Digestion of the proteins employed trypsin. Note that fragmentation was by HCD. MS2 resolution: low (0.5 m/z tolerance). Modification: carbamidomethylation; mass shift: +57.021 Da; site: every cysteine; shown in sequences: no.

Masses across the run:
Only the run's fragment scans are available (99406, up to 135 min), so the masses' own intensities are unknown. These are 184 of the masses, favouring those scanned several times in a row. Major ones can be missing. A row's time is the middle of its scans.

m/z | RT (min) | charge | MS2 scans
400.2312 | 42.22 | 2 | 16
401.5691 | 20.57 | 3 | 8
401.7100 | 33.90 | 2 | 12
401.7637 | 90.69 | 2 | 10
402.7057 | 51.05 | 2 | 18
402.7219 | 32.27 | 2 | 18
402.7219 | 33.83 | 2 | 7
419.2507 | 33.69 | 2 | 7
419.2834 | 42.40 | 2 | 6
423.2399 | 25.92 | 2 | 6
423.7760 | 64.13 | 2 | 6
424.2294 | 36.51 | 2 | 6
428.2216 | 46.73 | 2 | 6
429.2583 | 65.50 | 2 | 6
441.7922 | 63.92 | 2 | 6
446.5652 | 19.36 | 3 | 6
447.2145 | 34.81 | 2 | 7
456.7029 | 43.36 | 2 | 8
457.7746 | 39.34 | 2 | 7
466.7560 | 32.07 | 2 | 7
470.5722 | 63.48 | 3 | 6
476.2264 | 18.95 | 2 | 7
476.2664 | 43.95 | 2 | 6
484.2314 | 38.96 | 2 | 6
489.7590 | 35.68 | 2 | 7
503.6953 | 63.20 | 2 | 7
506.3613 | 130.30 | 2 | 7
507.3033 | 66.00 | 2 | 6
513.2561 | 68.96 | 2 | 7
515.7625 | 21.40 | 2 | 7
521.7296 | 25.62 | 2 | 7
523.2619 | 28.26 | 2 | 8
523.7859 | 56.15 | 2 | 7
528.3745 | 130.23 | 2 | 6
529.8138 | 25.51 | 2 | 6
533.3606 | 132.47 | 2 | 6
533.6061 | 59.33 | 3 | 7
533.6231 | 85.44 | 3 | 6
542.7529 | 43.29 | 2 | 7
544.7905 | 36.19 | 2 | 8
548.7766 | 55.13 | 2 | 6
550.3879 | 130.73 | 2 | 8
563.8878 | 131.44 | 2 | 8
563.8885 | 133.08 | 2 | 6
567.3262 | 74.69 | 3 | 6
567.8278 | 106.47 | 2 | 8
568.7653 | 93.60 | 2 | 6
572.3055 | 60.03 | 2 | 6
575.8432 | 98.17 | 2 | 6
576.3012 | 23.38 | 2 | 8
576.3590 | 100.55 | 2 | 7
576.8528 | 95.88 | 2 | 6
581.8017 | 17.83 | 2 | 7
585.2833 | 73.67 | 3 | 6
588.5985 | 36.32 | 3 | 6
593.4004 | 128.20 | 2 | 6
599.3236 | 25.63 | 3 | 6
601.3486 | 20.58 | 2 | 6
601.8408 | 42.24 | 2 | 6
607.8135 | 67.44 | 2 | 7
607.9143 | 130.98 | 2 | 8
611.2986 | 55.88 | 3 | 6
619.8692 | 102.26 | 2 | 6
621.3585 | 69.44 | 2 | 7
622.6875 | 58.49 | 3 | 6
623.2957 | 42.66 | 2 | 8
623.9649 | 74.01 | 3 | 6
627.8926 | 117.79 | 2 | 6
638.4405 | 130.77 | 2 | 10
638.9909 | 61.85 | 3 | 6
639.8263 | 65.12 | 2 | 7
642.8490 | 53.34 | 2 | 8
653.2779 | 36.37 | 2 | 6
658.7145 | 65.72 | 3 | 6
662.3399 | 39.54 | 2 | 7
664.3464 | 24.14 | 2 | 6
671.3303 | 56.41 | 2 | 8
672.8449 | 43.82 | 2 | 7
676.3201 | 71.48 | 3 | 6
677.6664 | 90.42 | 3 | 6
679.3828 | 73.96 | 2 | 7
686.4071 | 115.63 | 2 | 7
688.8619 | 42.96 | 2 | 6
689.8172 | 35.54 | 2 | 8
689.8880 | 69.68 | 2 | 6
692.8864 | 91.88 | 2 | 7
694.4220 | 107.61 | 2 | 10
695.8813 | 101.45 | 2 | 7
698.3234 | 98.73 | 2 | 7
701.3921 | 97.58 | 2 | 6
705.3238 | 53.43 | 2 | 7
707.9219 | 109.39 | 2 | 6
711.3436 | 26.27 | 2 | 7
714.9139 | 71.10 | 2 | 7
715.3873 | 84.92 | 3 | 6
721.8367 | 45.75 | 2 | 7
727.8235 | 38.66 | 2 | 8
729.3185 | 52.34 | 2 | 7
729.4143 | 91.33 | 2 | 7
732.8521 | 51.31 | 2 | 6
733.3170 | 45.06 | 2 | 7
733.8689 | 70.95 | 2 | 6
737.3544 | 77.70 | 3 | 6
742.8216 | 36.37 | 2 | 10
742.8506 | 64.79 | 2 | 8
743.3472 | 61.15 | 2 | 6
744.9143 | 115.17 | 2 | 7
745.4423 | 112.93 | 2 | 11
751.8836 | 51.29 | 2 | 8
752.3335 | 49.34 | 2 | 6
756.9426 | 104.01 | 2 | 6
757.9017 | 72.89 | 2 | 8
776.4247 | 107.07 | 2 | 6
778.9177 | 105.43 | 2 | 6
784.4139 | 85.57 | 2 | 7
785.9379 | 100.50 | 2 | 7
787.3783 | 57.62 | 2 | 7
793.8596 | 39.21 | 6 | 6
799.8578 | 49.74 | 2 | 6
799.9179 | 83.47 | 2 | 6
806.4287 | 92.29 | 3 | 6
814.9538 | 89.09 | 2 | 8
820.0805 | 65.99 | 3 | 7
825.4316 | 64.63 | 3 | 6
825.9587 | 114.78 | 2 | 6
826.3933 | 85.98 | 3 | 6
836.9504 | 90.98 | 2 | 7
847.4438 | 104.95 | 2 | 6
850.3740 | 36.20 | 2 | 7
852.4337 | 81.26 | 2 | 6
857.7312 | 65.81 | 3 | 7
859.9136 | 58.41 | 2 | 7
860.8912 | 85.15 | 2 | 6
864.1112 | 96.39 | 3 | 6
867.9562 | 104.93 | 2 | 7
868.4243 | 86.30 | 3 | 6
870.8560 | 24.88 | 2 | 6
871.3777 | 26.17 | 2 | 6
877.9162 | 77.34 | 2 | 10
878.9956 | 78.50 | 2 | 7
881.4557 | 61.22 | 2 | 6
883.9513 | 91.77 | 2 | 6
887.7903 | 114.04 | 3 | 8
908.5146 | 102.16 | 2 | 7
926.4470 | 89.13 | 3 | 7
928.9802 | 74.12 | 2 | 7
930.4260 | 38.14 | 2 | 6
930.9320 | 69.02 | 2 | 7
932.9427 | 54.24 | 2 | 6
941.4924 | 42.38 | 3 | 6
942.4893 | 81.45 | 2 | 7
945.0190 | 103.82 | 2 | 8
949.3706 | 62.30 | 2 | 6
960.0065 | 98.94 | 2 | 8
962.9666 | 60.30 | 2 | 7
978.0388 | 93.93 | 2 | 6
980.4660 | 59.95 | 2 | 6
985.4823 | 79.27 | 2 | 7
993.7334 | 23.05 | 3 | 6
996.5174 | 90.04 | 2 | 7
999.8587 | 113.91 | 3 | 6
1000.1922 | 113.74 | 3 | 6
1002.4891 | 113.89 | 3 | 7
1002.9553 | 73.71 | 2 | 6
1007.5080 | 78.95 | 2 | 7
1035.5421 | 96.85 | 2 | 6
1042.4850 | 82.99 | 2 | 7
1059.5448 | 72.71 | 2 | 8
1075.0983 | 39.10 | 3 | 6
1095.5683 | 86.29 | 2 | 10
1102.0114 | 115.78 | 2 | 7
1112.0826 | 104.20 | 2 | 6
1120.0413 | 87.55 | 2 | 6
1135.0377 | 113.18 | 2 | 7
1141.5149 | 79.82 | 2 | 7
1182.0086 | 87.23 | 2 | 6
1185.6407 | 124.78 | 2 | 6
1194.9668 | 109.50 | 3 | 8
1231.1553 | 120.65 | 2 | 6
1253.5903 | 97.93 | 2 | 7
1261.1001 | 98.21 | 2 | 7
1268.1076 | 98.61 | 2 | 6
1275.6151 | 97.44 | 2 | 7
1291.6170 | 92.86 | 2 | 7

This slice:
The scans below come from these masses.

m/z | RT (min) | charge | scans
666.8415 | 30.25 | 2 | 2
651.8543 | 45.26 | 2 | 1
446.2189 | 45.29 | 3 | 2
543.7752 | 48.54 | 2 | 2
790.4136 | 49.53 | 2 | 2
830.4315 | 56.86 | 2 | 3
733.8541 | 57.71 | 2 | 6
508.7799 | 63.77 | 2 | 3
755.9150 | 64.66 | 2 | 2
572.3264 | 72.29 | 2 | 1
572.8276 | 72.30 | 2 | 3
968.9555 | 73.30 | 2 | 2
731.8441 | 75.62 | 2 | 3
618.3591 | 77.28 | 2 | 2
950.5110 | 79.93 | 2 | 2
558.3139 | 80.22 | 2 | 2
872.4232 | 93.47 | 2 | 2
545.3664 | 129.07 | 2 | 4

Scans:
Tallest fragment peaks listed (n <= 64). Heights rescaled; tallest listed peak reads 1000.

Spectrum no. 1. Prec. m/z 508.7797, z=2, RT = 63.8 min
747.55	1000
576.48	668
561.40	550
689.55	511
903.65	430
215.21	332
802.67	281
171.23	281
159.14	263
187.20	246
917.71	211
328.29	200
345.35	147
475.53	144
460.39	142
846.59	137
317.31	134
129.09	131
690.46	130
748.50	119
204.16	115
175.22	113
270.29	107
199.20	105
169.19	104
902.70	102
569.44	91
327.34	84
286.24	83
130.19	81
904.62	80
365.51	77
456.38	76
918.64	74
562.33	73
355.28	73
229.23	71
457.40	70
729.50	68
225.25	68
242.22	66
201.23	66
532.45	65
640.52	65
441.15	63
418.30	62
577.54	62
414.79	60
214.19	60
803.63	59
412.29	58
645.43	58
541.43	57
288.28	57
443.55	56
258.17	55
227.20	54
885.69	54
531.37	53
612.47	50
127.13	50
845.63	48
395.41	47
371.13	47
ID: LGVWTDAVR 0.99
Assigned peaks: 175.22 y1 | 345.35 y3 | 460.39 y4 | 561.40 y5 | 747.55 y6 | 846.59 y7 | 903.65 y8 | 171.23 b2 | 270.29 b3 | 456.38 b4 | 327.34 y3-H2O | 328.29 y3-NH3 | 729.50 y6-H2O | 242.22 a3 | 159.14 imm W | 562.33 y5 13C | 748.50 y6 13C | 904.62 y8 13C

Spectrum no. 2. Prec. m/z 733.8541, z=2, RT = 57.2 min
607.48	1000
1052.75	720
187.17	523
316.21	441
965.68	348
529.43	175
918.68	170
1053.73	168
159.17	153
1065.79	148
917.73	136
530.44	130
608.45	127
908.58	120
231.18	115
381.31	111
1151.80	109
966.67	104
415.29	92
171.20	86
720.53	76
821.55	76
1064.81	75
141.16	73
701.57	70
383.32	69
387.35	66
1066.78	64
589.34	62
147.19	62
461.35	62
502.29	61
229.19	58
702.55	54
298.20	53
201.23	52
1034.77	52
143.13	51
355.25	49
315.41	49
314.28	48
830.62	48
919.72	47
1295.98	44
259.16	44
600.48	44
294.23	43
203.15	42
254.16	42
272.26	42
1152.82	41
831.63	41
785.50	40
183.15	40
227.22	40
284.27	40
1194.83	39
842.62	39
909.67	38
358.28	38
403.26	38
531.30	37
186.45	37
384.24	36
ID: GEEVSGSTIPESFK 0.99
Assigned peaks: 147.19 y1 | 294.23 y2 | 381.31 y3 | 607.48 y5 | 720.53 y6 | 821.55 y7 | 908.58 y8 | 965.68 y9 | 1052.75 y10 | 1151.80 y11 | 187.17 b2 | 316.21 b3 | 415.29 b4 | 502.29 b5 | 589.34 y5-H2O | 298.20 b3-H2O | 842.62 b9-H2O | 159.17 a2 | 387.35 a4 | 608.45 y5 13C | 909.67 y8 13C | 966.67 y9 13C | 1053.73 y10 13C | 1152.82 y11 13C

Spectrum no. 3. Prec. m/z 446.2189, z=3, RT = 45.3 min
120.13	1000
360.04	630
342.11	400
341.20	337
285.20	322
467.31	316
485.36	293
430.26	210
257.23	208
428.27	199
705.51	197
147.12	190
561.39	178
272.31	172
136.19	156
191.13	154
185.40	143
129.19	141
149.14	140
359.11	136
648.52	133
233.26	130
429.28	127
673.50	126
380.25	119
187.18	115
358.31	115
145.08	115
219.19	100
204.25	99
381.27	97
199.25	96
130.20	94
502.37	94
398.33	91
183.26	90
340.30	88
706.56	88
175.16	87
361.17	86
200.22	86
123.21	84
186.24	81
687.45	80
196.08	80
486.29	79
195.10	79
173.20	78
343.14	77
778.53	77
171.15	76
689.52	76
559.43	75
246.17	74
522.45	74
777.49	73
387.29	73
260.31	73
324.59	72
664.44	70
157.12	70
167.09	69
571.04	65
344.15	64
ID: HFISFGSGYHGK 0.99
Assigned peaks: 147.12 y1 | 204.25 y2 | 341.20 y3 | 171.15 y3²⁺ | 561.39 y5 | 648.52 y6 | 705.51 y7 | 285.20 b2 | 398.33 b3 | 485.36 b4 | 689.52 b6 | 129.19 y1-H2O | 187.18 y2-NH3 | 467.31 b4-H2O | 257.23 a2 | 120.13 imm F | 136.19 imm Y | 706.56 y7 13C

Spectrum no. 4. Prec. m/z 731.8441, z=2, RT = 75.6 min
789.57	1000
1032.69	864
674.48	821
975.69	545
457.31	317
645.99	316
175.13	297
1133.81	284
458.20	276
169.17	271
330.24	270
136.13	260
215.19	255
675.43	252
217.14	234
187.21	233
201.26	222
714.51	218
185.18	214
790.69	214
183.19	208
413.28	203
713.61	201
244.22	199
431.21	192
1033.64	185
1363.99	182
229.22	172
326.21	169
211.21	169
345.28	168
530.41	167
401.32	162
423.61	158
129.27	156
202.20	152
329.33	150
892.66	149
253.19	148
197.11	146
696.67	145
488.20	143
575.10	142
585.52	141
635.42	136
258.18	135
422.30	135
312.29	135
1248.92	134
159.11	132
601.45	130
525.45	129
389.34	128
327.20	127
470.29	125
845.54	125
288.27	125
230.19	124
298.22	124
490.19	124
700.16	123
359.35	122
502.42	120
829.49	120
ID: VDDTGWDGSELIR 0.99
Assigned peaks: 175.13 y1 | 288.27 y2 | 401.32 y3 | 530.41 y4 | 674.48 y6 | 789.57 y7 | 975.69 y8 | 1032.69 y9 | 1133.81 y10 | 1248.92 y11 | 1363.99 y12 | 215.19 b2 | 330.24 b3 | 431.21 b4 | 488.20 b5 | 197.11 b2-H2O | 312.29 b3-H2O | 413.28 b4-H2O | 470.29 b5-H2O | 187.21 a2 | 159.11 imm W | 675.43 y6 13C | 790.69 y7 13C | 1033.64 y9 13C

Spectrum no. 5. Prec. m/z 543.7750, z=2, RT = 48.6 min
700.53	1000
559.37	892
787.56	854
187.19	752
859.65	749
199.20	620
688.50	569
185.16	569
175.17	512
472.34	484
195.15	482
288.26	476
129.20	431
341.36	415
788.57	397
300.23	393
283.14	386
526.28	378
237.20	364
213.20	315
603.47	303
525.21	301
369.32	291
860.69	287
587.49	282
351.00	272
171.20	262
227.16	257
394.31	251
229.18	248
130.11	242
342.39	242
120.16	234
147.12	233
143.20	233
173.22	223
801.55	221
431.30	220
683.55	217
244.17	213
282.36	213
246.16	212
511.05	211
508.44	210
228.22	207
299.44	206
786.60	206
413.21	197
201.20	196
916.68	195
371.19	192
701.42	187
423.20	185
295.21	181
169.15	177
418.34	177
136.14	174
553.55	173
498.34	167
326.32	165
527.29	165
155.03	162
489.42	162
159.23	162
ID: EGLSPDEIAR 0.99
Assigned peaks: 175.17 y1 | 246.16 y2 | 603.47 y5 | 700.53 y6 | 351.00 y6²⁺ | 787.56 y7 | 394.31 y7²⁺ | 187.19 b2 | 300.23 b3 | 341.36 y3-H2O | 169.15 b2-H2O | 282.36 b3-H2O | 369.32 b4-H2O | 159.23 a2 | 701.42 y6 13C | 788.57 y7 13C

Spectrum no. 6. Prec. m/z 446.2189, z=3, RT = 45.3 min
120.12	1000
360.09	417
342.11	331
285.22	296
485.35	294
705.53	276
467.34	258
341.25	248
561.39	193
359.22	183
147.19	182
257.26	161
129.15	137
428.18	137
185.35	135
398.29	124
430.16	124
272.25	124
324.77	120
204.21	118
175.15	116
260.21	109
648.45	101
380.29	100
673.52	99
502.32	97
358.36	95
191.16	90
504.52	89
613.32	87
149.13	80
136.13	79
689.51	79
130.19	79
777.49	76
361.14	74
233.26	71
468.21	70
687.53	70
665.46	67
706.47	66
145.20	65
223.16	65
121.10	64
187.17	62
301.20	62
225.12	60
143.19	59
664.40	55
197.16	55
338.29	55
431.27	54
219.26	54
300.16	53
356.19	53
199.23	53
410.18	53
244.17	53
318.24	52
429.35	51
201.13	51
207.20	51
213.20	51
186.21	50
Same precursor as scan 3 and at about the same time. Shared peaks include that scan's b4, b6, y1, y2, y3, y5, y6 and y7.
ID: HFISFGSGYHGK 0.99
Assigned peaks: 147.19 y1 | 204.21 y2 | 341.25 y3 | 561.39 y5 | 648.45 y6 | 324.77 y6²⁺ | 705.53 y7 | 285.22 b2 | 143.19 b2²⁺ | 398.29 b3 | 485.35 b4 | 689.51 b6 | 129.15 y1-H2O | 187.17 y2-NH3 | 467.34 b4-H2O | 257.26 a2 | 120.12 imm F | 136.13 imm Y | 468.21 b4-H2O 13C | 706.47 y7 13C

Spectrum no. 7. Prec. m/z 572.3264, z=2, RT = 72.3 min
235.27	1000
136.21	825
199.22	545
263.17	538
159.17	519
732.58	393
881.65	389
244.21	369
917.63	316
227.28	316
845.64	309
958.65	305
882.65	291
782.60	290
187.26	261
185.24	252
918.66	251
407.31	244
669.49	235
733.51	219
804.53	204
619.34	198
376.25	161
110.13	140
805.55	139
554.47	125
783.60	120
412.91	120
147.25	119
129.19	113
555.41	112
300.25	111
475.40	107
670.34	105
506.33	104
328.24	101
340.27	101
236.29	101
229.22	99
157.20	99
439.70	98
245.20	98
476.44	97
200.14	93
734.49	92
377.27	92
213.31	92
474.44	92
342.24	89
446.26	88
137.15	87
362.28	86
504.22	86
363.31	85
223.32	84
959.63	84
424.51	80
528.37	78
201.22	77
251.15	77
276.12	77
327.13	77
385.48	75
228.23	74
ID: YVVLYVYPK 0.99
Assigned peaks: 147.25 y1 | 244.21 y2 | 407.31 y3 | 506.33 y4 | 669.49 y5 | 782.60 y6 | 881.65 y7 | 263.17 b2 | 362.28 b3 | 475.40 b4 | 129.19 y1-H2O | 235.27 a2 | 670.34 y5 13C | 783.60 y6 13C

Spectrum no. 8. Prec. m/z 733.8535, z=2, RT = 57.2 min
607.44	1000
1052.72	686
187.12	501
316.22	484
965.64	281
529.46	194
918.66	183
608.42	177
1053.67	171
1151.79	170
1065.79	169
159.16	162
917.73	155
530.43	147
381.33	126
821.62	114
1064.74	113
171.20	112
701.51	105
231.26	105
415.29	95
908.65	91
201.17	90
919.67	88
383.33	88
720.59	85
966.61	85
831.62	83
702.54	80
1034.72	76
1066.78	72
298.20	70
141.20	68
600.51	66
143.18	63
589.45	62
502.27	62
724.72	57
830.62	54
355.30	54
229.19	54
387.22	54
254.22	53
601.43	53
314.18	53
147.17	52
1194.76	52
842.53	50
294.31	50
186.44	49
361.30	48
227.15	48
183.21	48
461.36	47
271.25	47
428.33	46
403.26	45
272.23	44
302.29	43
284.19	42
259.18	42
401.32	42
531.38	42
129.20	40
The same precursor as scan 2 and at about the same time. The peaks in common include scan 2's y3, y5, y6, y7, y8, y9, y10 and y11.
ID: GEEVSGSTIPESFK 0.99
Assigned peaks: 147.17 y1 | 294.31 y2 | 381.33 y3 | 607.44 y5 | 720.59 y6 | 821.62 y7 | 908.65 y8 | 965.64 y9 | 1052.72 y10 | 1151.79 y11 | 187.12 b2 | 316.22 b3 | 415.29 b4 | 502.27 b5 | 129.20 y1-H2O | 589.45 y5-H2O | 1034.72 y10-H2O | 298.20 b3-H2O | 842.53 b9-H2O | 159.16 a2 | 387.22 a4 | 608.42 y5 13C | 966.61 y9 13C | 1053.67 y10 13C

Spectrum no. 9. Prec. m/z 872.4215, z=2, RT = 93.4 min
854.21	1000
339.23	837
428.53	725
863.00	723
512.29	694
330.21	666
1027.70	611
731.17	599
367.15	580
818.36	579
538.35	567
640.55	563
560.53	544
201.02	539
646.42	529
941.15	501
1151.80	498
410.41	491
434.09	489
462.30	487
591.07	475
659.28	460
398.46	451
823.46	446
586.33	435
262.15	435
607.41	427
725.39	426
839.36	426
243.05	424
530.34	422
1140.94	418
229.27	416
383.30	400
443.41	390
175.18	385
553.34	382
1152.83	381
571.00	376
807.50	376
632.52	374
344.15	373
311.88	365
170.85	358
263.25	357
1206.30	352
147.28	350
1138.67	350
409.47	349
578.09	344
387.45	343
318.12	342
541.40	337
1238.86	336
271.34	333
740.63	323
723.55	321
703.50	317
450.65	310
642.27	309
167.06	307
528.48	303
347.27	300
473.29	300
ID: unknown

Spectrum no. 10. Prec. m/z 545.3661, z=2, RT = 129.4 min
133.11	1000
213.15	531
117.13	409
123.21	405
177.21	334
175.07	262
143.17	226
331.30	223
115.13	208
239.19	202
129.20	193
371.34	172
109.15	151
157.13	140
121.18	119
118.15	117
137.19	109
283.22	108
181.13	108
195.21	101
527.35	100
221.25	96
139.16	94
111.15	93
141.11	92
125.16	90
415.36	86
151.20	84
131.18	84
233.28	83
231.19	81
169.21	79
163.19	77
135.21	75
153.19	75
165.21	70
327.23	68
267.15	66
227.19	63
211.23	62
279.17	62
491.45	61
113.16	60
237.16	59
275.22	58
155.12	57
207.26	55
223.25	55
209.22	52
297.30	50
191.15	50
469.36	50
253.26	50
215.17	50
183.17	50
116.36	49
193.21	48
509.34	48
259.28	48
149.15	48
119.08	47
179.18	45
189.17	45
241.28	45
ID: no peptide assigned

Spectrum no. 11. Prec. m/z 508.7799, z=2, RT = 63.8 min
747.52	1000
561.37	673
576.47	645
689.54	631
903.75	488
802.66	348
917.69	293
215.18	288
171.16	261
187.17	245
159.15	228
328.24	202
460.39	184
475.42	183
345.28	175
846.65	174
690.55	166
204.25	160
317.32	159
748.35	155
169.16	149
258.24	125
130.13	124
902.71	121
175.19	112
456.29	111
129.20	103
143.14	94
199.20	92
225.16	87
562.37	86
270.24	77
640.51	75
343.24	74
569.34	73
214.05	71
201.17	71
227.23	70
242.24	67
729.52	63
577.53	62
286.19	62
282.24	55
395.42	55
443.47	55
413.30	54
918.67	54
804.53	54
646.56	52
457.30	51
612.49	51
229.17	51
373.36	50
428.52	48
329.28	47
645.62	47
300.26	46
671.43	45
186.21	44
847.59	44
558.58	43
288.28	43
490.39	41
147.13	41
Same precursor as scan 1 and at about the same time. The peaks in common include scan 1's b4, y1, y3, y4, y5, y6, y7 and y8.
ID: LGVWTDAVR 0.99
Assigned peaks: 175.19 y1 | 345.28 y3 | 460.39 y4 | 561.37 y5 | 747.52 y6 | 846.65 y7 | 903.75 y8 | 171.16 b2 | 270.24 b3 | 456.29 b4 | 328.24 y3-NH3 | 729.52 y6-H2O | 143.14 a2 | 242.24 a3 | 159.15 imm W | 562.37 y5 13C | 748.35 y6 13C | 847.59 y7 13C

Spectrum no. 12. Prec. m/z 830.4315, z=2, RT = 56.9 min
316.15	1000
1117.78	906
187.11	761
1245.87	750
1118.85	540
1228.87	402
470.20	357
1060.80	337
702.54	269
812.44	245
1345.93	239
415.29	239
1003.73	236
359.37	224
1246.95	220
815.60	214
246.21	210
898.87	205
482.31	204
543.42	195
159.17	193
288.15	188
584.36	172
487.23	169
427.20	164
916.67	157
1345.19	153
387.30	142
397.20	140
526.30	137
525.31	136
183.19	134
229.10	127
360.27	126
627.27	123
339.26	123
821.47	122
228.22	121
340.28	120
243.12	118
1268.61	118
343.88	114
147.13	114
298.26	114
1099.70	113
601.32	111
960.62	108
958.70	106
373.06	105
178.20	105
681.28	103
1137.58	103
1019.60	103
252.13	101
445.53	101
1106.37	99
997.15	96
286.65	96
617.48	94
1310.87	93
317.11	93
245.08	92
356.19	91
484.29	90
ID: GEEVQGGSTLTNQLVK 0.99
Assigned peaks: 147.13 y1 | 246.21 y2 | 359.37 y3 | 487.23 y4 | 601.32 y5 | 702.54 y6 | 815.60 y7 | 916.67 y8 | 1003.73 y9 | 1060.80 y10 | 1117.78 y11 | 1245.87 y12 | 187.11 b2 | 316.15 b3 | 415.29 b4 | 543.42 b5 | 958.70 b10 | 228.22 y2-H2O | 584.36 y5-NH3 | 1099.70 y11-H2O | 298.26 b3-H2O | 397.20 b4-H2O | 525.31 b5-H2O | 526.30 b5-NH3 | 159.17 a2 | 288.15 a3 | 387.30 a4 | 821.47 parent-H2O²⁺ | 1118.85 y11 13C | 1246.95 y12 13C

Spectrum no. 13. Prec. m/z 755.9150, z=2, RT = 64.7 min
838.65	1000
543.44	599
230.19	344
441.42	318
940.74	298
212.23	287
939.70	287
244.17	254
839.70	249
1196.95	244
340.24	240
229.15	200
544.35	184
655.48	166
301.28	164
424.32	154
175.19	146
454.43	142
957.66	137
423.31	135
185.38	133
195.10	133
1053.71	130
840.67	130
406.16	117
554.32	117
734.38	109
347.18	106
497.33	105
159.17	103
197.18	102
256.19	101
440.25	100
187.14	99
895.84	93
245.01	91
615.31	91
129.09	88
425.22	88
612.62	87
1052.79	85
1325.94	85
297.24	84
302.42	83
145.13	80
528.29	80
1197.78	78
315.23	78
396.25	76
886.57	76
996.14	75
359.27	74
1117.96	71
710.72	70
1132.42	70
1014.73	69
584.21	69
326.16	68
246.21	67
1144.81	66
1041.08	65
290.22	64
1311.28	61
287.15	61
ID: SVGAGSLTPVVPVGDR 0.99
Assigned peaks: 175.19 y1 | 290.22 y2 | 347.18 y3 | 543.44 y5 | 838.65 y8 | 939.70 y9 | 1052.79 y10 | 1196.95 y12 | 187.14 b2 | 244.17 b3 | 315.23 b4 | 297.24 b4-H2O | 441.42 b6-H2O | 554.32 b7-H2O | 655.48 b8-H2O | 159.17 a2 | 287.15 a4 | 839.70 y8 13C | 1197.78 y12 13C

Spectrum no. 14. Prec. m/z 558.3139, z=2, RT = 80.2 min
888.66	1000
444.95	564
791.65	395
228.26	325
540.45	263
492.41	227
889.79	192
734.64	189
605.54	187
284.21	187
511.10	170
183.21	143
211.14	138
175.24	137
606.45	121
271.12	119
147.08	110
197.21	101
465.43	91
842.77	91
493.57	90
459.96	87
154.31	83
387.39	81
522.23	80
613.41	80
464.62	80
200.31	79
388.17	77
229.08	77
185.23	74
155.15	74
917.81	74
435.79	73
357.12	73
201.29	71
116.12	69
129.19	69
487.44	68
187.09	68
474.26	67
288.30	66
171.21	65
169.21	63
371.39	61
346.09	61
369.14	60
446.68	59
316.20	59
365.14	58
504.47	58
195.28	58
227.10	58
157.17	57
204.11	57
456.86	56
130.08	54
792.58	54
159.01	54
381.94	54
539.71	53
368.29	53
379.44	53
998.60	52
ID: LNPGELGFLR 0.99
Assigned peaks: 175.24 y1 | 288.30 y2 | 492.41 y4 | 605.54 y5 | 734.64 y6 | 791.65 y7 | 888.66 y8 | 444.95 y8²⁺ | 228.26 b2 | 157.17 y1-H2O | 387.39 y7-H2O²⁺ | 211.14 b2-NH3 | 200.31 a2 | 493.57 y4 13C | 792.58 y7 13C | 889.79 y8 13C

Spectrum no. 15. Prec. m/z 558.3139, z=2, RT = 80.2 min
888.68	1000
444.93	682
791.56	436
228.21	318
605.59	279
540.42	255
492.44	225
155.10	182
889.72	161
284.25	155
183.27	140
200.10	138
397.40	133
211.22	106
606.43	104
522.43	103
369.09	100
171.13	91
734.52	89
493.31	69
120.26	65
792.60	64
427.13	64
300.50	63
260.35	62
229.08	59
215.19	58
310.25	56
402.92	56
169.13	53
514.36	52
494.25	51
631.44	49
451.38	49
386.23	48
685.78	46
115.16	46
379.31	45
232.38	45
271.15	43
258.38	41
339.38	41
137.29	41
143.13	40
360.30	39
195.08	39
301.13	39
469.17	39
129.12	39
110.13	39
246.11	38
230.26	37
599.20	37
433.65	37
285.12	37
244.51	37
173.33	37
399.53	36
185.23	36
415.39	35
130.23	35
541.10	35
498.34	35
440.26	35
Same precursor as scan 14 and at about the same time. The peaks in common include that scan's b2, y4, y5, y6, y7, y8 and y8²⁺.
ID: LNPGELGFLR 0.99
Assigned peaks: 492.44 y4 | 605.59 y5 | 734.52 y6 | 791.56 y7 | 888.68 y8 | 444.93 y8²⁺ | 228.21 b2 | 211.22 b2-NH3 | 120.26 imm F | 792.60 y7 13C | 889.72 y8 13C

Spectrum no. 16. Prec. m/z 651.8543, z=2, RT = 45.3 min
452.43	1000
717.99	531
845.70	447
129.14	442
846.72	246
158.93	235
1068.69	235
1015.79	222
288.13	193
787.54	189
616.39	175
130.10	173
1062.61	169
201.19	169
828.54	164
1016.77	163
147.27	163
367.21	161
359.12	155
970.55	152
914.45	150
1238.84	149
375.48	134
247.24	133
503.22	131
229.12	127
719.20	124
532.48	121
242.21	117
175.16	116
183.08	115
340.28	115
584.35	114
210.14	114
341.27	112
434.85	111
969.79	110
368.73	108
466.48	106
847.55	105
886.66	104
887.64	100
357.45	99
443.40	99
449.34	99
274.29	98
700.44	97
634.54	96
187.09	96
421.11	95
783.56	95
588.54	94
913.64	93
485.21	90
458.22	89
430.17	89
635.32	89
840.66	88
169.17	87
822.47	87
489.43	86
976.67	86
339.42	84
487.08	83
ID: TGEAVQTLQTVR 0.99
Assigned peaks: 175.16 y1 | 274.29 y2 | 375.48 y3 | 503.22 y4 | 616.39 y5 | 845.70 y7 | 1015.79 y9 | 158.93 b2 | 288.13 b3 | 359.12 b4 | 458.22 b5 | 485.21 y4-H2O | 700.44 y6-NH3 | 430.17 a5 | 846.72 y7 13C | 1016.77 y9 13C

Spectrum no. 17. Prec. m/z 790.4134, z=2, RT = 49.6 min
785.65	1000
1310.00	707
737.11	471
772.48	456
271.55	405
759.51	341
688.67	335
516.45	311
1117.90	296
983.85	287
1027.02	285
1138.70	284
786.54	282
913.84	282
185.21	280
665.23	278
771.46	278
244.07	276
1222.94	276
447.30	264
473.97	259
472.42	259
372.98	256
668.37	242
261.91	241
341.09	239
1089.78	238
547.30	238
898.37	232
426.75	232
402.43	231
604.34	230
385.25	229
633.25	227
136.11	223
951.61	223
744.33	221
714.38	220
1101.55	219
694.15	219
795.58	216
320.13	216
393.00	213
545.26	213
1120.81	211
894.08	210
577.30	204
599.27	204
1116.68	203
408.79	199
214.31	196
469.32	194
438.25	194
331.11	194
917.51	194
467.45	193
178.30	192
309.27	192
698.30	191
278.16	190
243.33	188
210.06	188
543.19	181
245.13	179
ID: AAQGGGPGAQPTGLELR 0.90
Assigned peaks: 688.67 y6 | 785.65 y7 | 913.84 y8 | 1138.70 y11 | 1310.00 y14 | 271.55 b3 | 385.25 b5 | 795.58 b10 | 1120.81 y11-H2O | 243.33 a3 | 786.54 y7 13C

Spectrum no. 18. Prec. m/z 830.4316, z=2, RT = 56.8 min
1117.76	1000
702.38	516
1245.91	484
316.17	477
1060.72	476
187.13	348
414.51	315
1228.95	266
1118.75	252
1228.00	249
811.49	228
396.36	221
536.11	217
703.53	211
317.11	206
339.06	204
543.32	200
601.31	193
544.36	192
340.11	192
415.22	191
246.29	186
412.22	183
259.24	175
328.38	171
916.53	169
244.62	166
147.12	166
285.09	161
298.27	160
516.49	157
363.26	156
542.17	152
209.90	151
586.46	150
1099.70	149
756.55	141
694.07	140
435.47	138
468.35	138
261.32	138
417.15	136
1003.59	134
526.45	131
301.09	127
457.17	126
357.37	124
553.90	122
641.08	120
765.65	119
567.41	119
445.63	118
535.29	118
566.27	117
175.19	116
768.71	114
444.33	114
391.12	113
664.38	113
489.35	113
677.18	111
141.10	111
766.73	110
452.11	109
Same precursor as scan 12 and at about the same time. The peaks in common include that scan's y2, y5, y6, y8, y9, y10, y11 and y12.
ID: GEEVQGGSTLTNQLVK 0.99
Assigned peaks: 147.12 y1 | 246.29 y2 | 601.31 y5 | 702.38 y6 | 916.53 y8 | 1003.59 y9 | 1060.72 y10 | 1117.76 y11 | 1245.91 y12 | 187.13 b2 | 316.17 b3 | 415.22 b4 | 543.32 b5 | 1099.70 y11-H2O | 298.27 b3-H2O | 703.53 y6 13C | 1118.75 y11 13C

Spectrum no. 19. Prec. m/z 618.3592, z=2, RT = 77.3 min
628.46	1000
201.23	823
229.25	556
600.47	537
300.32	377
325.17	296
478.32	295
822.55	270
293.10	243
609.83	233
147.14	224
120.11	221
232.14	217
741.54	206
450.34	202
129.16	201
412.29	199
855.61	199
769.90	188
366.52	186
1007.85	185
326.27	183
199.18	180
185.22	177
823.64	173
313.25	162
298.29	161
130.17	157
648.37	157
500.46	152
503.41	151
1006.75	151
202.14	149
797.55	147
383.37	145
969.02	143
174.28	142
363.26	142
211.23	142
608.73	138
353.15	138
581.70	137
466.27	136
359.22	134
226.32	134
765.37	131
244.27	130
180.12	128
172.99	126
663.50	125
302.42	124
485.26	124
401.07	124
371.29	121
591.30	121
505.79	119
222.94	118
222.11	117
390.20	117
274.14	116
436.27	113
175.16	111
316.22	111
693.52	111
ID: LGPLNLPEAVGR 0.99
Assigned peaks: 232.14 y2 | 628.46 y6 | 741.54 y7 | 371.29 y7²⁺ | 855.61 y8 | 313.25 y3-H2O | 363.26 b4-H2O | 478.32 b5-NH3

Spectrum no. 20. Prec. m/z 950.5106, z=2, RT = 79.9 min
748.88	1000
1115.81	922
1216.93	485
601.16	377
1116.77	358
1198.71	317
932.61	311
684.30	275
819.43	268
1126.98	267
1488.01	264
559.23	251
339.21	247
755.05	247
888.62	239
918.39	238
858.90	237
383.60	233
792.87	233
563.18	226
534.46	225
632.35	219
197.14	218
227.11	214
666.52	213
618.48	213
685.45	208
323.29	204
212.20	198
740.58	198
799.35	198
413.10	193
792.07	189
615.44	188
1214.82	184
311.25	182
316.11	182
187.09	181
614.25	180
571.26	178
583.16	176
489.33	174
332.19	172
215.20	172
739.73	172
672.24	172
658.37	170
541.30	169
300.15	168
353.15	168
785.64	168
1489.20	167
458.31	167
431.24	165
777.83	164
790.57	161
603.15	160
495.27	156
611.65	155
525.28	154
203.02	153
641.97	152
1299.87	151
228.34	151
ID: GELIGTLTPSLASGTNVNR 0.90
Assigned peaks: 1115.81 y11 | 1216.93 y12 | 1488.01 y15 | 187.09 b2 | 300.15 b3 | 571.26 b6 | 785.64 b8 | 666.52 b7-H2O | 1116.77 y11 13C | 1489.20 y15 13C

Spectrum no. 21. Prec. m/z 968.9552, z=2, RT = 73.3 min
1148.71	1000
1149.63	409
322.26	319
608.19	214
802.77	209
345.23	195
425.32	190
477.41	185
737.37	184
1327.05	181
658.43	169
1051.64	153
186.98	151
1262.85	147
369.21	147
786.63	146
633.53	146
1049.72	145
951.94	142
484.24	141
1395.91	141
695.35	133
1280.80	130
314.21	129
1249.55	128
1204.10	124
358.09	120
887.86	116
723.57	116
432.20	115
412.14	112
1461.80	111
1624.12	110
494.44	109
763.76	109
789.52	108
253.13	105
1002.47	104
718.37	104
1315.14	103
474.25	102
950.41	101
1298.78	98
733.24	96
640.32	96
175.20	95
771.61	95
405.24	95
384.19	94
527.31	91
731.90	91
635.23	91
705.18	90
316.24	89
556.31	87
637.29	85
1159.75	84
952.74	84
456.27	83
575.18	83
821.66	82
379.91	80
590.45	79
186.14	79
ID: ELAYAQLPAQDENGDFR 0.99
Assigned peaks: 175.20 y1 | 322.26 y2 | 494.44 y4 | 608.19 y5 | 737.37 y6 | 1051.64 y9 | 1148.71 y10 | 695.35 y12²⁺ | 314.21 b3 | 477.41 b4 | 789.52 b7 | 590.45 y5-H2O | 658.43 b6-H2O | 771.61 b7-H2O | 1149.63 y10 13C

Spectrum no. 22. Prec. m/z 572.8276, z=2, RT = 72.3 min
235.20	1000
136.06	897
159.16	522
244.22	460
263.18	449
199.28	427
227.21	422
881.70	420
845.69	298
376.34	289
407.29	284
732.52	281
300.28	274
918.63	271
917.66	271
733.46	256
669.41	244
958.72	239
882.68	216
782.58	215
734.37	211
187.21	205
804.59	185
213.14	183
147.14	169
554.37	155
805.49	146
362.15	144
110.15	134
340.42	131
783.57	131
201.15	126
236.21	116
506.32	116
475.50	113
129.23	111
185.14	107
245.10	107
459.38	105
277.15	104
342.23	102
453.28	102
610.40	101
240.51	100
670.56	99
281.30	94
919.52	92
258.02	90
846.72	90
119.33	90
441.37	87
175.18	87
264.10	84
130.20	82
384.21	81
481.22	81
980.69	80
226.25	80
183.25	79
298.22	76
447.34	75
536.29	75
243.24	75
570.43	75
ID: YVVLYVYPK with an M+1 precursor 0.99
Assigned peaks: 147.14 y1 | 244.22 y2 | 407.29 y3 | 506.32 y4 | 669.41 y5 | 782.58 y6 | 881.70 y7 | 441.37 y7²⁺ | 980.69 y8 | 263.18 b2 | 362.15 b3 | 129.23 y1-H2O | 226.25 y2-H2O | 227.21 y2-NH3 | 235.20 a2 | 447.34 a4 | 610.40 a5 | 670.56 y5 13C | 783.57 y6 13C | 882.68 y7 13C

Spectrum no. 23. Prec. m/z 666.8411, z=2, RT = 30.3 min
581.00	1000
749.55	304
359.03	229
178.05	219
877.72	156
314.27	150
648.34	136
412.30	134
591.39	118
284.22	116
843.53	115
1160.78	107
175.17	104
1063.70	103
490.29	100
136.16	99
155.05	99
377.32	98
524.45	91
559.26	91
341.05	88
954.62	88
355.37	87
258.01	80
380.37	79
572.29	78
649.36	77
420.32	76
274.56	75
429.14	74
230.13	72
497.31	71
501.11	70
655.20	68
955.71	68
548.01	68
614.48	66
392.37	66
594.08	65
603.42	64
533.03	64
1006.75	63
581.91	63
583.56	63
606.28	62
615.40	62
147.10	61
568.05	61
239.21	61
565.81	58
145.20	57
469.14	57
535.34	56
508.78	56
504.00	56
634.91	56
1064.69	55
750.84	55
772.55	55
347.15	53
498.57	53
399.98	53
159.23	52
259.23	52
ID: TAPGEQGTTLTTR 0.99
Assigned peaks: 175.17 y1 | 377.32 y3 | 490.29 y4 | 591.39 y5 | 749.55 y7 | 877.72 y8 | 1006.75 y9 | 504.00 y9²⁺ | 1063.70 y10 | 1160.78 y11 | 581.00 y11²⁺ | 843.53 b9 | 155.05 b2-H2O | 145.20 a2 | 1064.69 y10 13C

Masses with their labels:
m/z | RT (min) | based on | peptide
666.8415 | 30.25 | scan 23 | TAPGEQGTTLTTR
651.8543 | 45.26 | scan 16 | TGEAVQTLQTVR
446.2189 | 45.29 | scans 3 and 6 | HFISFGSGYHGK
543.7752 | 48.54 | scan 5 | EGLSPDEIAR
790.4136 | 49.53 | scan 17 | AAQGGGPGAQPTGLELR
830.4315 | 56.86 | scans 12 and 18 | GEEVQGGSTLTNQLVK
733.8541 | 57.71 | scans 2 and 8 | GEEVSGSTIPESFK
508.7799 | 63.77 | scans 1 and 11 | LGVWTDAVR
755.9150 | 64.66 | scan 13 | SVGAGSLTPVVPVGDR
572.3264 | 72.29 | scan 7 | YVVLYVYPK
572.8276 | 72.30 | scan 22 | YVVLYVYPK with an M+1 precursor
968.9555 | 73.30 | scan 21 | ELAYAQLPAQDENGDFR
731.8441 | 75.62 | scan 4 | VDDTGWDGSELIR
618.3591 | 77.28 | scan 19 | LGPLNLPEAVGR
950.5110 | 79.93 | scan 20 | GELIGTLTPSLASGTNVNR
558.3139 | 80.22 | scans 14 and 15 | LNPGELGFLR
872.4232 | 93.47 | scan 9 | unassigned
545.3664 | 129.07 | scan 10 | unassigned